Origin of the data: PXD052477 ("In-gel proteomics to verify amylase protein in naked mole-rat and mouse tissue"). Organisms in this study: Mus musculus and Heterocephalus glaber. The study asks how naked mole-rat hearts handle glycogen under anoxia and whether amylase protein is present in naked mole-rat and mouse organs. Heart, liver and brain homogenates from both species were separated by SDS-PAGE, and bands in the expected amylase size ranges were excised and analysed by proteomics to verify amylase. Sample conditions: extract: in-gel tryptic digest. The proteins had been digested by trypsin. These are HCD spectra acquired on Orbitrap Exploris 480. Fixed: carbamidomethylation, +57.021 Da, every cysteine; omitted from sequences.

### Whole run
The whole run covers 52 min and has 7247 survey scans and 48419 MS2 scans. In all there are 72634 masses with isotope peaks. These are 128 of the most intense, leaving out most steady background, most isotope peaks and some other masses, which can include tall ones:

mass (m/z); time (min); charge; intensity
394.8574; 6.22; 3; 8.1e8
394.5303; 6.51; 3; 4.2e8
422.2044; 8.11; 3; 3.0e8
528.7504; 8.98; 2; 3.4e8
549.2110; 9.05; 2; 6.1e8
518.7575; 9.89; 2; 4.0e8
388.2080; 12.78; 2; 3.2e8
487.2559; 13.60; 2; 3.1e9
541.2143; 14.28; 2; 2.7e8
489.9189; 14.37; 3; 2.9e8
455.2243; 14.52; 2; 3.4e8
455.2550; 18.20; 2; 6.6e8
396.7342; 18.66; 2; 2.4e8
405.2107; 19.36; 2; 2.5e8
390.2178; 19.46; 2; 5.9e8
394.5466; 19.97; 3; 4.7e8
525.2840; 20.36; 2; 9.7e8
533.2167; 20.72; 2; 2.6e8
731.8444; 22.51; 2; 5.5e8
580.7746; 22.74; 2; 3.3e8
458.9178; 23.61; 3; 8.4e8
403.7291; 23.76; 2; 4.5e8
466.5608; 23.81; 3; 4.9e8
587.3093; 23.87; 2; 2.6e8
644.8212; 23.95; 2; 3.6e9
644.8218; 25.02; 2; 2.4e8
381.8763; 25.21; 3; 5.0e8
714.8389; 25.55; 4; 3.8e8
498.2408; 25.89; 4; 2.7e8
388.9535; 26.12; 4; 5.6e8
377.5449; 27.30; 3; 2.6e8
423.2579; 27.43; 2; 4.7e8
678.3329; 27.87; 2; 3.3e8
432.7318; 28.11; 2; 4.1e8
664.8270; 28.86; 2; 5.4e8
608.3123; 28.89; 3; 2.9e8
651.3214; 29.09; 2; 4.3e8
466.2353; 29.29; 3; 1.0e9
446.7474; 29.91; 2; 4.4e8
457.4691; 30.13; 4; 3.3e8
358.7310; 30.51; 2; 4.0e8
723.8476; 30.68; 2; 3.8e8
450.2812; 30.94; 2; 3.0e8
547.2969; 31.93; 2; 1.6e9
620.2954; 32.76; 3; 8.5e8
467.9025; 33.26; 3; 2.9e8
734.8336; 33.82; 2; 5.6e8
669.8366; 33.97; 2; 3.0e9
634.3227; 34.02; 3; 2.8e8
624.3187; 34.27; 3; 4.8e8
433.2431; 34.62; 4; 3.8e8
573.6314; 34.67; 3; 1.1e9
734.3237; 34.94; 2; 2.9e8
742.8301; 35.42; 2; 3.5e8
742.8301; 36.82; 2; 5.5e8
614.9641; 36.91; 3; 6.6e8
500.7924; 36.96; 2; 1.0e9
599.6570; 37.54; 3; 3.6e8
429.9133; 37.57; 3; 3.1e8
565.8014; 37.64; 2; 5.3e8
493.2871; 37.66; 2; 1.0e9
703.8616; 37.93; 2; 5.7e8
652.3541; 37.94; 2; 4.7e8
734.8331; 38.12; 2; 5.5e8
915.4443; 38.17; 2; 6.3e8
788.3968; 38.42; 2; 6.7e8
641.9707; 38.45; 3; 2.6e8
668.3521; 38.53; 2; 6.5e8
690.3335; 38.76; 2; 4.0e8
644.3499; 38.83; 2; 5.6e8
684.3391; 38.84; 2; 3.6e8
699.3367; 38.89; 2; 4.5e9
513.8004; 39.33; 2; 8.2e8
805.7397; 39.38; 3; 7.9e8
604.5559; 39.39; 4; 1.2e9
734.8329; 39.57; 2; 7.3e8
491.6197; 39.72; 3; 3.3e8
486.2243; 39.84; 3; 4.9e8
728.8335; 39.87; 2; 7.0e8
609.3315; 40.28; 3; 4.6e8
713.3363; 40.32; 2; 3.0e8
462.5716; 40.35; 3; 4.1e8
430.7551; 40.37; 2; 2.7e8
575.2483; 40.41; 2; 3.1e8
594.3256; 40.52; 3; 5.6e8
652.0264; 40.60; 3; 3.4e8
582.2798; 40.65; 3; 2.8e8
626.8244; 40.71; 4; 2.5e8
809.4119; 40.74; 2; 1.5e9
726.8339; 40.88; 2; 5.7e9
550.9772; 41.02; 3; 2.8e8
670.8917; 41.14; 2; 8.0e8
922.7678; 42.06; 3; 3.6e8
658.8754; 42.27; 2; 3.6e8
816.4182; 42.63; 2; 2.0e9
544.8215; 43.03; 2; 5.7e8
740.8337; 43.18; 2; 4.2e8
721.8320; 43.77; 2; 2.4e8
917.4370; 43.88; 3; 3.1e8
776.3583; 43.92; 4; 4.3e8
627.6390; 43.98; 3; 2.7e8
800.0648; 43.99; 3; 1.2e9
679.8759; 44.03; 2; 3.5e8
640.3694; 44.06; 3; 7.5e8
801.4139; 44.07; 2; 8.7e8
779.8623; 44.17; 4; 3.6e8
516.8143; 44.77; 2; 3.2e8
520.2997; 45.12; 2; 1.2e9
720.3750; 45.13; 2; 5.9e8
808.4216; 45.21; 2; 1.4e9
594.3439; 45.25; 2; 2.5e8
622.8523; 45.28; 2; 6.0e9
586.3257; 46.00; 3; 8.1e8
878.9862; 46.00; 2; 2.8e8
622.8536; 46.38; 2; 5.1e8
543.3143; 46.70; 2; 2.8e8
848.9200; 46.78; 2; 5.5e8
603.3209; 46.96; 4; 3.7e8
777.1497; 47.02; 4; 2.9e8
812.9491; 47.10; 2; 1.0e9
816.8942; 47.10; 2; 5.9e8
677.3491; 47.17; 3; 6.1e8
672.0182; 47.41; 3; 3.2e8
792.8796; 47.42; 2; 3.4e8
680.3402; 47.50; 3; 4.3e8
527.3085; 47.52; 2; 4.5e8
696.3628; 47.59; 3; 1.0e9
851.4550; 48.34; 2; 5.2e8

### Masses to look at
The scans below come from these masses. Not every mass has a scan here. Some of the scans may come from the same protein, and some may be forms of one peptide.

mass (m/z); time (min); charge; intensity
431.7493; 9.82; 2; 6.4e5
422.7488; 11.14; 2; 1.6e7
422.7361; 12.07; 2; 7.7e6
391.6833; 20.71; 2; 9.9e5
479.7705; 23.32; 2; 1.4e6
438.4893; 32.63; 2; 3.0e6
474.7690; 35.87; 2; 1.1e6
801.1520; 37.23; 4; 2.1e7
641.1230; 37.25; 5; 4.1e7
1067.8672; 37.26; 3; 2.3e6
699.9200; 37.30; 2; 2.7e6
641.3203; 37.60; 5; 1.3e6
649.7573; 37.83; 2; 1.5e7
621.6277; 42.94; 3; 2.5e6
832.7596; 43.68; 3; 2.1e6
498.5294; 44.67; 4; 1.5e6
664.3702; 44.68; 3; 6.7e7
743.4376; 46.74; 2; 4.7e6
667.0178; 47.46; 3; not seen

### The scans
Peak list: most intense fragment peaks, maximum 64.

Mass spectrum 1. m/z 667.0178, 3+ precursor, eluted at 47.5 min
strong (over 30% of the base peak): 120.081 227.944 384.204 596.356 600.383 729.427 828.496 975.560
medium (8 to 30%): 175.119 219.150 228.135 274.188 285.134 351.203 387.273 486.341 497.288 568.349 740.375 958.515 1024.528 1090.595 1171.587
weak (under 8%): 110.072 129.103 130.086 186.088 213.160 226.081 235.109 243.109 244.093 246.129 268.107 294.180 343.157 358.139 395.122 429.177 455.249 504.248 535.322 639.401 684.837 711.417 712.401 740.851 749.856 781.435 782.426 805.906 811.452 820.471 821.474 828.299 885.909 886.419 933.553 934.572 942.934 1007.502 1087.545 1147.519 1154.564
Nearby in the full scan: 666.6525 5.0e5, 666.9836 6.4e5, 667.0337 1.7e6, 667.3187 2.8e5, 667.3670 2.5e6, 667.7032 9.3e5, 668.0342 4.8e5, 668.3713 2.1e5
Assignment: none found
Part of the spectrum fits: FHVLVANQDFVENVLVR [z=3] - y1 = 175.119, y2 = 274.188, b2 = 285.134, b3 = 384.204, y3 = 387.273, y4 = 486.341, b4 = 497.288, b5 = 596.356, y5 = 600.383, y6 = 729.427, b7 = 781.435, y7 = 828.496, y8 = 975.560, b9 = 1024.528, y9 = 1090.595, b10 = 1171.587

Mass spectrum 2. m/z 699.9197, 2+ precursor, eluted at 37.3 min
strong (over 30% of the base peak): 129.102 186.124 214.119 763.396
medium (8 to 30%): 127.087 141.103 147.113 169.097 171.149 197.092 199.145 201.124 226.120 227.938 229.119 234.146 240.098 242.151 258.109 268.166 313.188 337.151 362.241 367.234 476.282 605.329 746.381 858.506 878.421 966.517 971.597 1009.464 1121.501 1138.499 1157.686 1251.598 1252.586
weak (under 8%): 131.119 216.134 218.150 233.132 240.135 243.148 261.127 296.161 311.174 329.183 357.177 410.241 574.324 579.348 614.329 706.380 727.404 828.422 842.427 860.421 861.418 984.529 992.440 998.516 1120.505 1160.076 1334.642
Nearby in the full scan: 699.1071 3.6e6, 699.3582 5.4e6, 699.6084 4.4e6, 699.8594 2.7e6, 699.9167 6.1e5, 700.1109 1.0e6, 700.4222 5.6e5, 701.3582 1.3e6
Assignment: LQSVLGKVNEIAK [fairly high]
Identified fragments: y1 = 147.113, y2 = 218.150, y5 = 574.324, y8 = 858.506, y9 = 971.597, y11 = 1157.686, y11²⁺ = 579.348, b2 = 242.151, b3 = 329.183, y1-H2O = 129.102, y2-NH3 = 201.124, b3-H2O = 311.174, b4-H2O = 410.241

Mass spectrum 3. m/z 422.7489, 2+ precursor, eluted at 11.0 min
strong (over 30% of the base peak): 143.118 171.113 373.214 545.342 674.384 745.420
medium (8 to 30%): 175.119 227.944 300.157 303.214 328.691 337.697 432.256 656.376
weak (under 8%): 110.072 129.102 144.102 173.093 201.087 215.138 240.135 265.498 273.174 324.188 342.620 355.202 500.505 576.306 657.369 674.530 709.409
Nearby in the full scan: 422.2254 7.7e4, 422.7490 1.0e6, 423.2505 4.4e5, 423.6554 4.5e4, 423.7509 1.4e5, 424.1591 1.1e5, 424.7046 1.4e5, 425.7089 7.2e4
Assignment: VAELEKR [high]
Identified fragments: y1 = 175.119, y2 = 303.214, y3 = 432.256, y4 = 545.342, y4²⁺ = 273.174, y5 = 674.384, y5²⁺ = 337.697, y6 = 745.420, y6²⁺ = 373.214, b2 = 171.113, b3 = 300.157, y5-H2O = 656.376, y5-H2O²⁺ = 328.691, a2 = 143.118, int. AE-CO = 173.093, int. AE = 201.087

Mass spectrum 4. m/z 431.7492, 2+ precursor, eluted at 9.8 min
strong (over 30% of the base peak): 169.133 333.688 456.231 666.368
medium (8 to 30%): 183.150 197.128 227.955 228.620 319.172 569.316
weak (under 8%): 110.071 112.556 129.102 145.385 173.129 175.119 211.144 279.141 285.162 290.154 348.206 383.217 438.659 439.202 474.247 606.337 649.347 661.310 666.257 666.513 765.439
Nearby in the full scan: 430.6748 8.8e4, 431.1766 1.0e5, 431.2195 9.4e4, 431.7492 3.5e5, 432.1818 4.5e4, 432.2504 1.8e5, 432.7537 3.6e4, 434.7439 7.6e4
Assignment: PVPIHGSR [fairly high]
Identified fragments: y1 = 175.119, y3 = 319.172, y4 = 456.231, y4²⁺ = 228.620, y5 = 569.316, y5²⁺ = 285.162, y6 = 666.368, y6²⁺ = 333.688, y7 = 765.439, b2 = 197.128, y4-NH3 = 439.202, y6-NH3 = 649.347, a2 = 169.133, int. PI-CO = 183.150, int. PI = 211.144, int. PIH = 348.206, imm(H) = 110.071

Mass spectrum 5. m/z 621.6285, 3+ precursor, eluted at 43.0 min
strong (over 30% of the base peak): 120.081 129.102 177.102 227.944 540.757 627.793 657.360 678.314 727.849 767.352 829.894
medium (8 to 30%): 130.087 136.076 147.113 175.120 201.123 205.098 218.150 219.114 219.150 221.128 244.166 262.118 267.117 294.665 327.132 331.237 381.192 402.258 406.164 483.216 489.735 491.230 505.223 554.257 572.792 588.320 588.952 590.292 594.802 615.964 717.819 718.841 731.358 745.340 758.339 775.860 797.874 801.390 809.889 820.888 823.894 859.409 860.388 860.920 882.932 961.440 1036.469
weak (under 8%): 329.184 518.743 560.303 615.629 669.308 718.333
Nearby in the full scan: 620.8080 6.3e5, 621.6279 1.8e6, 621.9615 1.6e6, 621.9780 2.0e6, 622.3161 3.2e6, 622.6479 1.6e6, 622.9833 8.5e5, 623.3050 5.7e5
Assignment: GFGFVTFETSSDADRAR [high]
Identified fragments: y1 = 175.120, y3 = 402.258, y5 = 588.320, y5²⁺ = 294.665, y9²⁺ = 489.735, y10²⁺ = 554.257, y11²⁺ = 627.793, y12²⁺ = 678.314, y13²⁺ = 727.849, y14²⁺ = 801.390, y15²⁺ = 829.894, b2 = 205.098, b3 = 262.118, y8-H2O = 859.409, y8-NH3 = 860.388, y9-NH3 = 961.440, y12-H2O²⁺ = 669.308, y13-H2O²⁺ = 718.841, y15-H2O²⁺ = 820.888, a2 = 177.102, p-H2O³⁺ = 615.629, int. VT = 201.123, imm(F) = 120.081, p-H2O³⁺ 13C = 615.964

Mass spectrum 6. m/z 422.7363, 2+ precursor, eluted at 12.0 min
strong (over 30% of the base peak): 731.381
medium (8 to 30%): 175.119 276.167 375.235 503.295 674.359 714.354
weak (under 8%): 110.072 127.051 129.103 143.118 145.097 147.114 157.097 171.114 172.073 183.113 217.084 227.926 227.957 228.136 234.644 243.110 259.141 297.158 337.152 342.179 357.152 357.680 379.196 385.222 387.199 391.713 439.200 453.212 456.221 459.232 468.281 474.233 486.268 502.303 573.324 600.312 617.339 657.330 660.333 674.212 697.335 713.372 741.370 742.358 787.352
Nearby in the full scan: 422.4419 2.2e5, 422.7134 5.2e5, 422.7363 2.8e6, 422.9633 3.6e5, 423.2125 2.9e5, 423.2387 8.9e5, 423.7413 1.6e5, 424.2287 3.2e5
Assignment: LGGKEGQR [medium]
Identified fragments: y1 = 175.119, y5 = 617.339, y6 = 674.359, y7 = 731.381, b2 = 171.114, b3 = 228.136, y5-NH3 = 600.312, y6-NH3 = 657.330, y7-H2O = 713.372, y7-NH3 = 714.354, y7-NH3²⁺ = 357.680, a2 = 143.118

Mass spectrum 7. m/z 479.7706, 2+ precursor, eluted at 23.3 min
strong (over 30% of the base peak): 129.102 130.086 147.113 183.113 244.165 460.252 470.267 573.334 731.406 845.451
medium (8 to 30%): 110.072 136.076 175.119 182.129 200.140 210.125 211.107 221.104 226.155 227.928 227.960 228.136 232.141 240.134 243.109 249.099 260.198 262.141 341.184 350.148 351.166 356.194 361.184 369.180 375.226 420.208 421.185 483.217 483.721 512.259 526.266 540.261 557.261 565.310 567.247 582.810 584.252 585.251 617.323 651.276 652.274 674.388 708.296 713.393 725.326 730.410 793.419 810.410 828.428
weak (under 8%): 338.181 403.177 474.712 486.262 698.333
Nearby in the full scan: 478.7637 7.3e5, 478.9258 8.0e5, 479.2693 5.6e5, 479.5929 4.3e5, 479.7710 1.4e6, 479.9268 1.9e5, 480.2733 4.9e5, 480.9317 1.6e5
Assignment: LNGTIVEGR [high]
Identified fragments: y1 = 175.119, y2 = 232.141, y3 = 361.184, y4 = 460.252, y5 = 573.334, y6 = 674.388, y7 = 731.406, y8 = 845.451, b2 = 228.136, y7-H2O = 713.393, y8-NH3 = 828.428, b2-H2O = 210.125, b2-NH3 = 211.107, b4-NH3 = 369.180, a2 = 200.140

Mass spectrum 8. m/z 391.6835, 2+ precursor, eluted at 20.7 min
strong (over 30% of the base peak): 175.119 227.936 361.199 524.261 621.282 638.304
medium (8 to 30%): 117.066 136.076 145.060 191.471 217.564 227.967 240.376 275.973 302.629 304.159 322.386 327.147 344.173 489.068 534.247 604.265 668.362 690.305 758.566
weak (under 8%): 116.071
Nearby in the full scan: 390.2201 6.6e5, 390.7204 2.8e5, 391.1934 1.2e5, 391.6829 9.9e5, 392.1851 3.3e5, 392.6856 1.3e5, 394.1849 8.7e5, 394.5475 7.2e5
Assignment: unknown

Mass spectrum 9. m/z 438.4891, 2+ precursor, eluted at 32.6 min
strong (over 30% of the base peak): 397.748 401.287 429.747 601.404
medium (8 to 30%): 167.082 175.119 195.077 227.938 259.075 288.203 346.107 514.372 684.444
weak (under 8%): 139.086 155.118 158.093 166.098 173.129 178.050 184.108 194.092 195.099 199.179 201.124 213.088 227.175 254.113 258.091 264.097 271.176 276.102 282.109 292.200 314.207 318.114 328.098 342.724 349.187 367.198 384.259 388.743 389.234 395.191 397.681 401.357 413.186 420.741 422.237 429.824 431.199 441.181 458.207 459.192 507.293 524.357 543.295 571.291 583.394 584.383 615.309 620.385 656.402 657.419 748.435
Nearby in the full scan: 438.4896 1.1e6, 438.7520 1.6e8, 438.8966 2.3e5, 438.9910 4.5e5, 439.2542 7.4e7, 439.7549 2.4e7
Assignment: not identified

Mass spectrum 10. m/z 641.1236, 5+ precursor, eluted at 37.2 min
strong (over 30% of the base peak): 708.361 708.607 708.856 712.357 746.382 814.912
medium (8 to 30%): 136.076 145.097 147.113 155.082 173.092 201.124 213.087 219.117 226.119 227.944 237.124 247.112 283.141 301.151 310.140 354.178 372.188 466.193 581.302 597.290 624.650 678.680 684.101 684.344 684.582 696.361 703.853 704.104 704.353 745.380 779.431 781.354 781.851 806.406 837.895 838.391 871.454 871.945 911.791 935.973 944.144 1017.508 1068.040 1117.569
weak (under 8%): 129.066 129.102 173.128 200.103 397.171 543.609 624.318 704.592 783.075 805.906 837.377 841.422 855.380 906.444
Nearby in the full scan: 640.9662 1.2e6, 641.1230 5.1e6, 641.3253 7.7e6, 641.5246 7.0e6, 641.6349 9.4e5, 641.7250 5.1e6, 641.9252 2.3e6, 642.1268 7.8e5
Assignment: ATAGAPPDSSLVTYELHSRPEQDKFSQAAK [high]
Identified fragments: y1 = 147.113, y3²⁺ = 145.097, y13²⁺ = 746.382, y14²⁺ = 814.912, y14³⁺ = 543.609, y15²⁺ = 871.454, y15³⁺ = 581.302, y16²⁺ = 935.973, y16³⁺ = 624.318, y17²⁺ = 1017.508, y17³⁺ = 678.680, y18²⁺ = 1068.040, y18³⁺ = 712.357, y19²⁺ = 1117.569, y19³⁺ = 745.380, y20³⁺ = 783.075, y24³⁺ = 911.791, y25³⁺ = 944.144, b2 = 173.092, b4 = 301.151, b5 = 372.188, b10 = 855.380, b20³⁺ = 684.344, y1-H2O = 129.102, y2-NH3 = 201.124, y14-H2O²⁺ = 805.906, y14-NH3²⁺ = 806.406, b2-H2O = 155.082, b3-H2O = 226.119, b4-H2O = 283.141, b5-H2O = 354.178, b10-H2O = 837.377, int. AG = 129.066, int. QA = 200.103, int. PD = 213.087, int. PPD = 310.140, int. PPDS = 397.171, int. PPDSSL = 597.290, imm(Y) = 136.076, y16³⁺ 13C = 624.650

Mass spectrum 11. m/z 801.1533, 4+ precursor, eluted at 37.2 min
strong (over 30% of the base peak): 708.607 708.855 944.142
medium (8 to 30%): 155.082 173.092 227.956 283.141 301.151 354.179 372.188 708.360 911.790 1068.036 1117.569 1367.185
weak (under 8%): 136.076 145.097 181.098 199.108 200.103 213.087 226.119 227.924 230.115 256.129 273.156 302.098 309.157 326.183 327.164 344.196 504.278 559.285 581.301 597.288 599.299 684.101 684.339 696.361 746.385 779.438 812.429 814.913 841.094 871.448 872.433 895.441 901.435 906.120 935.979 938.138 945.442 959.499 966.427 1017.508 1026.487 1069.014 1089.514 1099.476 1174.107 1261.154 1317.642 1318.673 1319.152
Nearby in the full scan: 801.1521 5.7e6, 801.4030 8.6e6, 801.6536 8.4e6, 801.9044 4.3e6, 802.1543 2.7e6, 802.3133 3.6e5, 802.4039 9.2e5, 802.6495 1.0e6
Same neutral mass as scan 10, at another charge and at about the same time. Recurring here: scan 10's y15²⁺, y15³⁺, y16²⁺, y17²⁺, y18²⁺, y19²⁺, y24³⁺ and y25³⁺.
Assignment: ATAGAPPDSSLVTYELHSRPEQDKFSQAAK [high]
Identified fragments: y3²⁺ = 145.097, y5 = 504.278, y6²⁺ = 326.183, y7 = 779.438, y13²⁺ = 746.385, y14²⁺ = 814.913, y15²⁺ = 871.448, y15³⁺ = 581.301, y16²⁺ = 935.979, y17²⁺ = 1017.508, y18²⁺ = 1068.036, y19²⁺ = 1117.569, y20²⁺ = 1174.107, y22²⁺ = 1261.154, y22³⁺ = 841.094, y23²⁺ = 1318.673, y24²⁺ = 1367.185, y24³⁺ = 911.790, y25³⁺ = 944.142, b2 = 173.092, b4 = 301.151, b5 = 372.188, b20³⁺ = 684.339, b2-H2O = 155.082, b3-H2O = 226.119, b4-H2O = 283.141, b5-H2O = 354.179, a4 = 273.156, a5 = 344.196, int. QA = 200.103, int. PD = 213.087, int. TAG = 230.115, int. PPDSSL = 597.288, imm(Y) = 136.076

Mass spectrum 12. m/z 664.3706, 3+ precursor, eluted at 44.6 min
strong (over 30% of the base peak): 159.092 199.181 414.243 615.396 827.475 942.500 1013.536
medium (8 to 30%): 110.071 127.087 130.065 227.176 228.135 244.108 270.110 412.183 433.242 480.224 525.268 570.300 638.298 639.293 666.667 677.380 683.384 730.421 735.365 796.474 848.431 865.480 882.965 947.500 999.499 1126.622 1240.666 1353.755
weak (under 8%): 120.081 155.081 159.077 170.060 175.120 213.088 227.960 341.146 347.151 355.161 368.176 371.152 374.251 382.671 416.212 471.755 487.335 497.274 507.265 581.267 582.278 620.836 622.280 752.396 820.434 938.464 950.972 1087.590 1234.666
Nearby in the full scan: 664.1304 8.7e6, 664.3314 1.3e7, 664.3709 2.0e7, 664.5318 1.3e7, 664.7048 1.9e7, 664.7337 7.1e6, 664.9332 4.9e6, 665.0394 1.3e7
Assignment: LLGPDAAINLADPDGALAKR [high]
Identified fragments: y1 = 175.120, y3 = 374.251, y4 = 487.335, y6 = 615.396, y7 = 730.421, y8 = 827.475, y8²⁺ = 414.243, y9 = 942.500, y9²⁺ = 471.755, y10 = 1013.536, y11 = 1126.622, y12 = 1240.666, y12²⁺ = 620.836, y13 = 1353.755, y13²⁺ = 677.380, y18²⁺ = 882.965, b2 = 227.176, b9 = 865.480, a2 = 199.181, int. GP-CO = 127.087, int. GP = 155.081, int. PD = 213.088, int. IN = 228.135, int. GPD = 270.110, int. GPDA = 341.146, int. PDAA = 355.161, int. PDGALA = 525.268

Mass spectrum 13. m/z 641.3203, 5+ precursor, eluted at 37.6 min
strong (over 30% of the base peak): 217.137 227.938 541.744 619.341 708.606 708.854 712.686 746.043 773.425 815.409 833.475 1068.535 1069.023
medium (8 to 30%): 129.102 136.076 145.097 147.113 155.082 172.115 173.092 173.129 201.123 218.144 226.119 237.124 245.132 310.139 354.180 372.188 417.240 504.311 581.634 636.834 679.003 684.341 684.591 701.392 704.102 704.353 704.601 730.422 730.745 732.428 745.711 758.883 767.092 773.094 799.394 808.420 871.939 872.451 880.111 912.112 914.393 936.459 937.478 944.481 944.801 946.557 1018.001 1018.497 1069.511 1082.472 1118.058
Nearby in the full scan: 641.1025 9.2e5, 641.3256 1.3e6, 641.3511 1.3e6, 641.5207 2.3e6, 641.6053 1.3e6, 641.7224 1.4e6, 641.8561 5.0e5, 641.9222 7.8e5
Relative to scan 11, the neutral mass is about 0.98 Da heavier. Shared peaks include scan 11's b2, b5, b20³⁺ and y3²⁺. Moved by the same mass, divided by the ion's charge: that scan's y14²⁺ to 815.409, y15²⁺ to 871.939, y15³⁺ to 581.634, y16²⁺ to 936.459, y17²⁺ to 1018.001.
Assignment: ATAGAPPDSSLVTYELHSRPEQ[Deamidated]DKFSQAAK [low]; alternatively ATAGAPPDSSLVTYELHSRPEQDKFSQ[Deamidated]AAK [very low]
Too few site-determining ions to place the modification firmly.
Identified fragments, taking the likeliest candidate: y1 = 147.113, y3²⁺ = 145.097, y4 = 417.240, y14²⁺ = 815.409, y15²⁺ = 871.939, y15³⁺ = 581.634, y16²⁺ = 936.459, y17²⁺ = 1018.001, y17³⁺ = 679.003, y18²⁺ = 1068.535, y18³⁺ = 712.686, y19²⁺ = 1118.058, y19³⁺ = 745.711, y24³⁺ = 912.112, y25³⁺ = 944.481, b2 = 173.092, b5 = 372.188, b20³⁺ = 684.341, y1-H2O = 129.102, y2-NH3 = 201.123, b2-H2O = 155.082, b3-H2O = 226.119, b5-H2O = 354.180, int. PPD = 310.139, imm(Y) = 136.076, y17²⁺ 13C = 1018.497

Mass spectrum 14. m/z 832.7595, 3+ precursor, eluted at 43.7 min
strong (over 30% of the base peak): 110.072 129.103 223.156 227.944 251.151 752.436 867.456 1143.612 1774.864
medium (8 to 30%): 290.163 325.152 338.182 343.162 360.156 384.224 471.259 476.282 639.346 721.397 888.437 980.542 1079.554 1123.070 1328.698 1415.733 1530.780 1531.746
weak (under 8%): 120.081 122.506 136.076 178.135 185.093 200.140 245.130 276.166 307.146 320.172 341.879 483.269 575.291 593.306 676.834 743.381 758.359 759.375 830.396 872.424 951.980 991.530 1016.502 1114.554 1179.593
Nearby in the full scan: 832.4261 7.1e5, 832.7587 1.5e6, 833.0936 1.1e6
Assignment: HISPSAKPFDSGQYLDIYSITR as its M+1 isotope [high]
Identified fragments: y2 = 276.166, y4 = 476.282, y5 = 639.346, y5²⁺ = 320.172, y6 = 752.436, y7 = 867.456, y8 = 980.542, y9 = 1143.612, y11 = 1328.698, y12 = 1415.733, y15 = 1774.864, y16²⁺ = 951.980, y19²⁺ = 1079.554, y20²⁺ = 1123.070, y21²⁺ = 1179.593, b2 = 251.151, b3 = 338.182, b6 = 593.306, b7 = 721.397, b9²⁺ = 483.269, b13²⁺ = 676.834, b14²⁺ = 758.359, b16²⁺ = 872.424, y14-H2O²⁺ = 830.396, y20-NH3²⁺ = 1114.554, b6-H2O = 575.291, a2 = 223.156, int. SP = 185.093, int. AK = 200.140, int. PF = 245.130, int. SPSA = 343.162, int. PFD = 360.156, int. PSAK = 384.224, imm(H) = 110.072, imm(F) = 120.081, imm(Y) = 136.076

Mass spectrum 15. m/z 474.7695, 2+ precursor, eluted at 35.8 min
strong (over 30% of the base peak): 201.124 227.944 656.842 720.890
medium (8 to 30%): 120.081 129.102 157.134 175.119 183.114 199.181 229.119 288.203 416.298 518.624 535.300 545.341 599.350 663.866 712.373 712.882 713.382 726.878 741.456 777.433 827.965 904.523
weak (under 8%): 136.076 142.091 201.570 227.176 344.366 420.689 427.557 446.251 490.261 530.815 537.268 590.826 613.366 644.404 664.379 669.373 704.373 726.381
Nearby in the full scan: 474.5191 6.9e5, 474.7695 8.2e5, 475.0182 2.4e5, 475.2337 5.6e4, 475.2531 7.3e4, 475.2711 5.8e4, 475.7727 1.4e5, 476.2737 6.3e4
Assignment: not identified

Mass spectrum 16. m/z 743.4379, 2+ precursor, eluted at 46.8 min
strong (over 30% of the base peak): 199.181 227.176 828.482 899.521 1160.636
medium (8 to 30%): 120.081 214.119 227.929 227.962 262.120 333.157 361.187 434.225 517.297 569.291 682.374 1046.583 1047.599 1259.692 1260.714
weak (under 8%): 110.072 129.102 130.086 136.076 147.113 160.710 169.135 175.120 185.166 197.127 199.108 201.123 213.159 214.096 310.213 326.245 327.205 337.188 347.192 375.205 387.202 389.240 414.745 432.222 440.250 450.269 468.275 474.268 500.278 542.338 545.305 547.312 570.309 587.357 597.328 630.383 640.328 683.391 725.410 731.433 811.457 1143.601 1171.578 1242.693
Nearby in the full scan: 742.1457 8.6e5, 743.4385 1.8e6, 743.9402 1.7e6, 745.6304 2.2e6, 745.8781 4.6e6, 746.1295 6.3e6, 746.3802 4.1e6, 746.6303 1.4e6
Assignment: IIVNFAPTIQEIK [high]
Identified fragments: y1 = 147.113, y3 = 389.240, y4 = 517.297, y5 = 630.383, y6 = 731.433, y7 = 828.482, y7²⁺ = 414.745, y8 = 899.521, y8²⁺ = 450.269, y9 = 1046.583, y10 = 1160.636, y11 = 1259.692, b2 = 227.176, b3 = 326.245, b5 = 587.357, y1-H2O = 129.102, y1-NH3 = 130.086, y4-NH3 = 500.278, y7-NH3 = 811.457, y10-NH3 = 1143.601, a2 = 199.181, int. IV-CO = 185.166, int. PT = 199.108, int. IV = 213.159, int. VN = 214.119, int. NF = 262.120, int. IVN = 327.205, int. NFA = 333.157, int. VNF = 361.187, int. VNFA = 432.222, int. PTIQ = 440.250, int. IVNF = 474.268, int. PTIQE = 569.291, int. PTIQEI = 682.374, imm(F) = 120.081

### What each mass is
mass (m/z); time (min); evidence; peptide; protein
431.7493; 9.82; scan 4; PVPIHGSR; -
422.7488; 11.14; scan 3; VAELEKR; Dctn2
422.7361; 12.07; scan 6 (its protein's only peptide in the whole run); LGGKEGQR (uncertain); Atp13a2, if the peptide is right (rests on one peptide)
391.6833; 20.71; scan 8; unassigned; -
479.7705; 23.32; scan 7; LNGTIVEGR; Rbfox3
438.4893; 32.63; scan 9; unassigned; -
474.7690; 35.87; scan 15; unassigned; -
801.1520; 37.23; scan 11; ATAGAPPDSSLVTYELHSRPEQDKFSQAAK; Dctn2
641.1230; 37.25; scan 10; ATAGAPPDSSLVTYELHSRPEQDKFSQAAK; Dctn2
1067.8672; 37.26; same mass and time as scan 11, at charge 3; ATAGAPPDSSLVTYELHSRPEQDKFSQAAK; Dctn2
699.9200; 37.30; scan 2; LQSVLGKVNEIAK; Dctn2
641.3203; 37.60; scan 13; ATAGAPPDSSLVTYELHSRPEQ[Deamidated]DKFSQAAK (uncertain); Dctn2, if the peptide is right
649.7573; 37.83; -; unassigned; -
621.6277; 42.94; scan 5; GFGFVTFETSSDADRAR; Rbfox3
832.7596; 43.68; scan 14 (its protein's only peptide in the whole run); HISPSAKPFDSGQYLDIYSITR as its M+1 isotope; Negr1 (rests on one peptide)
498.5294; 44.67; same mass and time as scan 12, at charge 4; LLGPDAAINLADPDGALAKR; Dctn2
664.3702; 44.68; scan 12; LLGPDAAINLADPDGALAKR; Dctn2
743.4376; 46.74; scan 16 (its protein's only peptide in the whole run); IIVNFAPTIQEIK; Negr1 (rests on one peptide)
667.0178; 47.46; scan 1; unassigned; -

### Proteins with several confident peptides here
- Scans 2, 3, 10, 11 and 12: 4 peptides of Dynactin subunit 2 (Dctn2, Q99KJ8, Mus musculus). These scans cover residues 157-176, 195-231 and 284-296 of its 402 residues. Scan 13 may belong here too.
- Scans 5 and 7: 2 peptides of RNA binding protein fox-1 homolog 3 (Rbfox3, Q8BIF2, Mus musculus). These scans cover residues 139-155 and 158-166 of its 374 residues.
- Scans 14 and 16: 2 peptides of Neuronal growth regulator 1 (Negr1, A0AAX6P133, Heterocephalus glaber). These scans cover residues 174-195 and 219-231 of its 354 residues.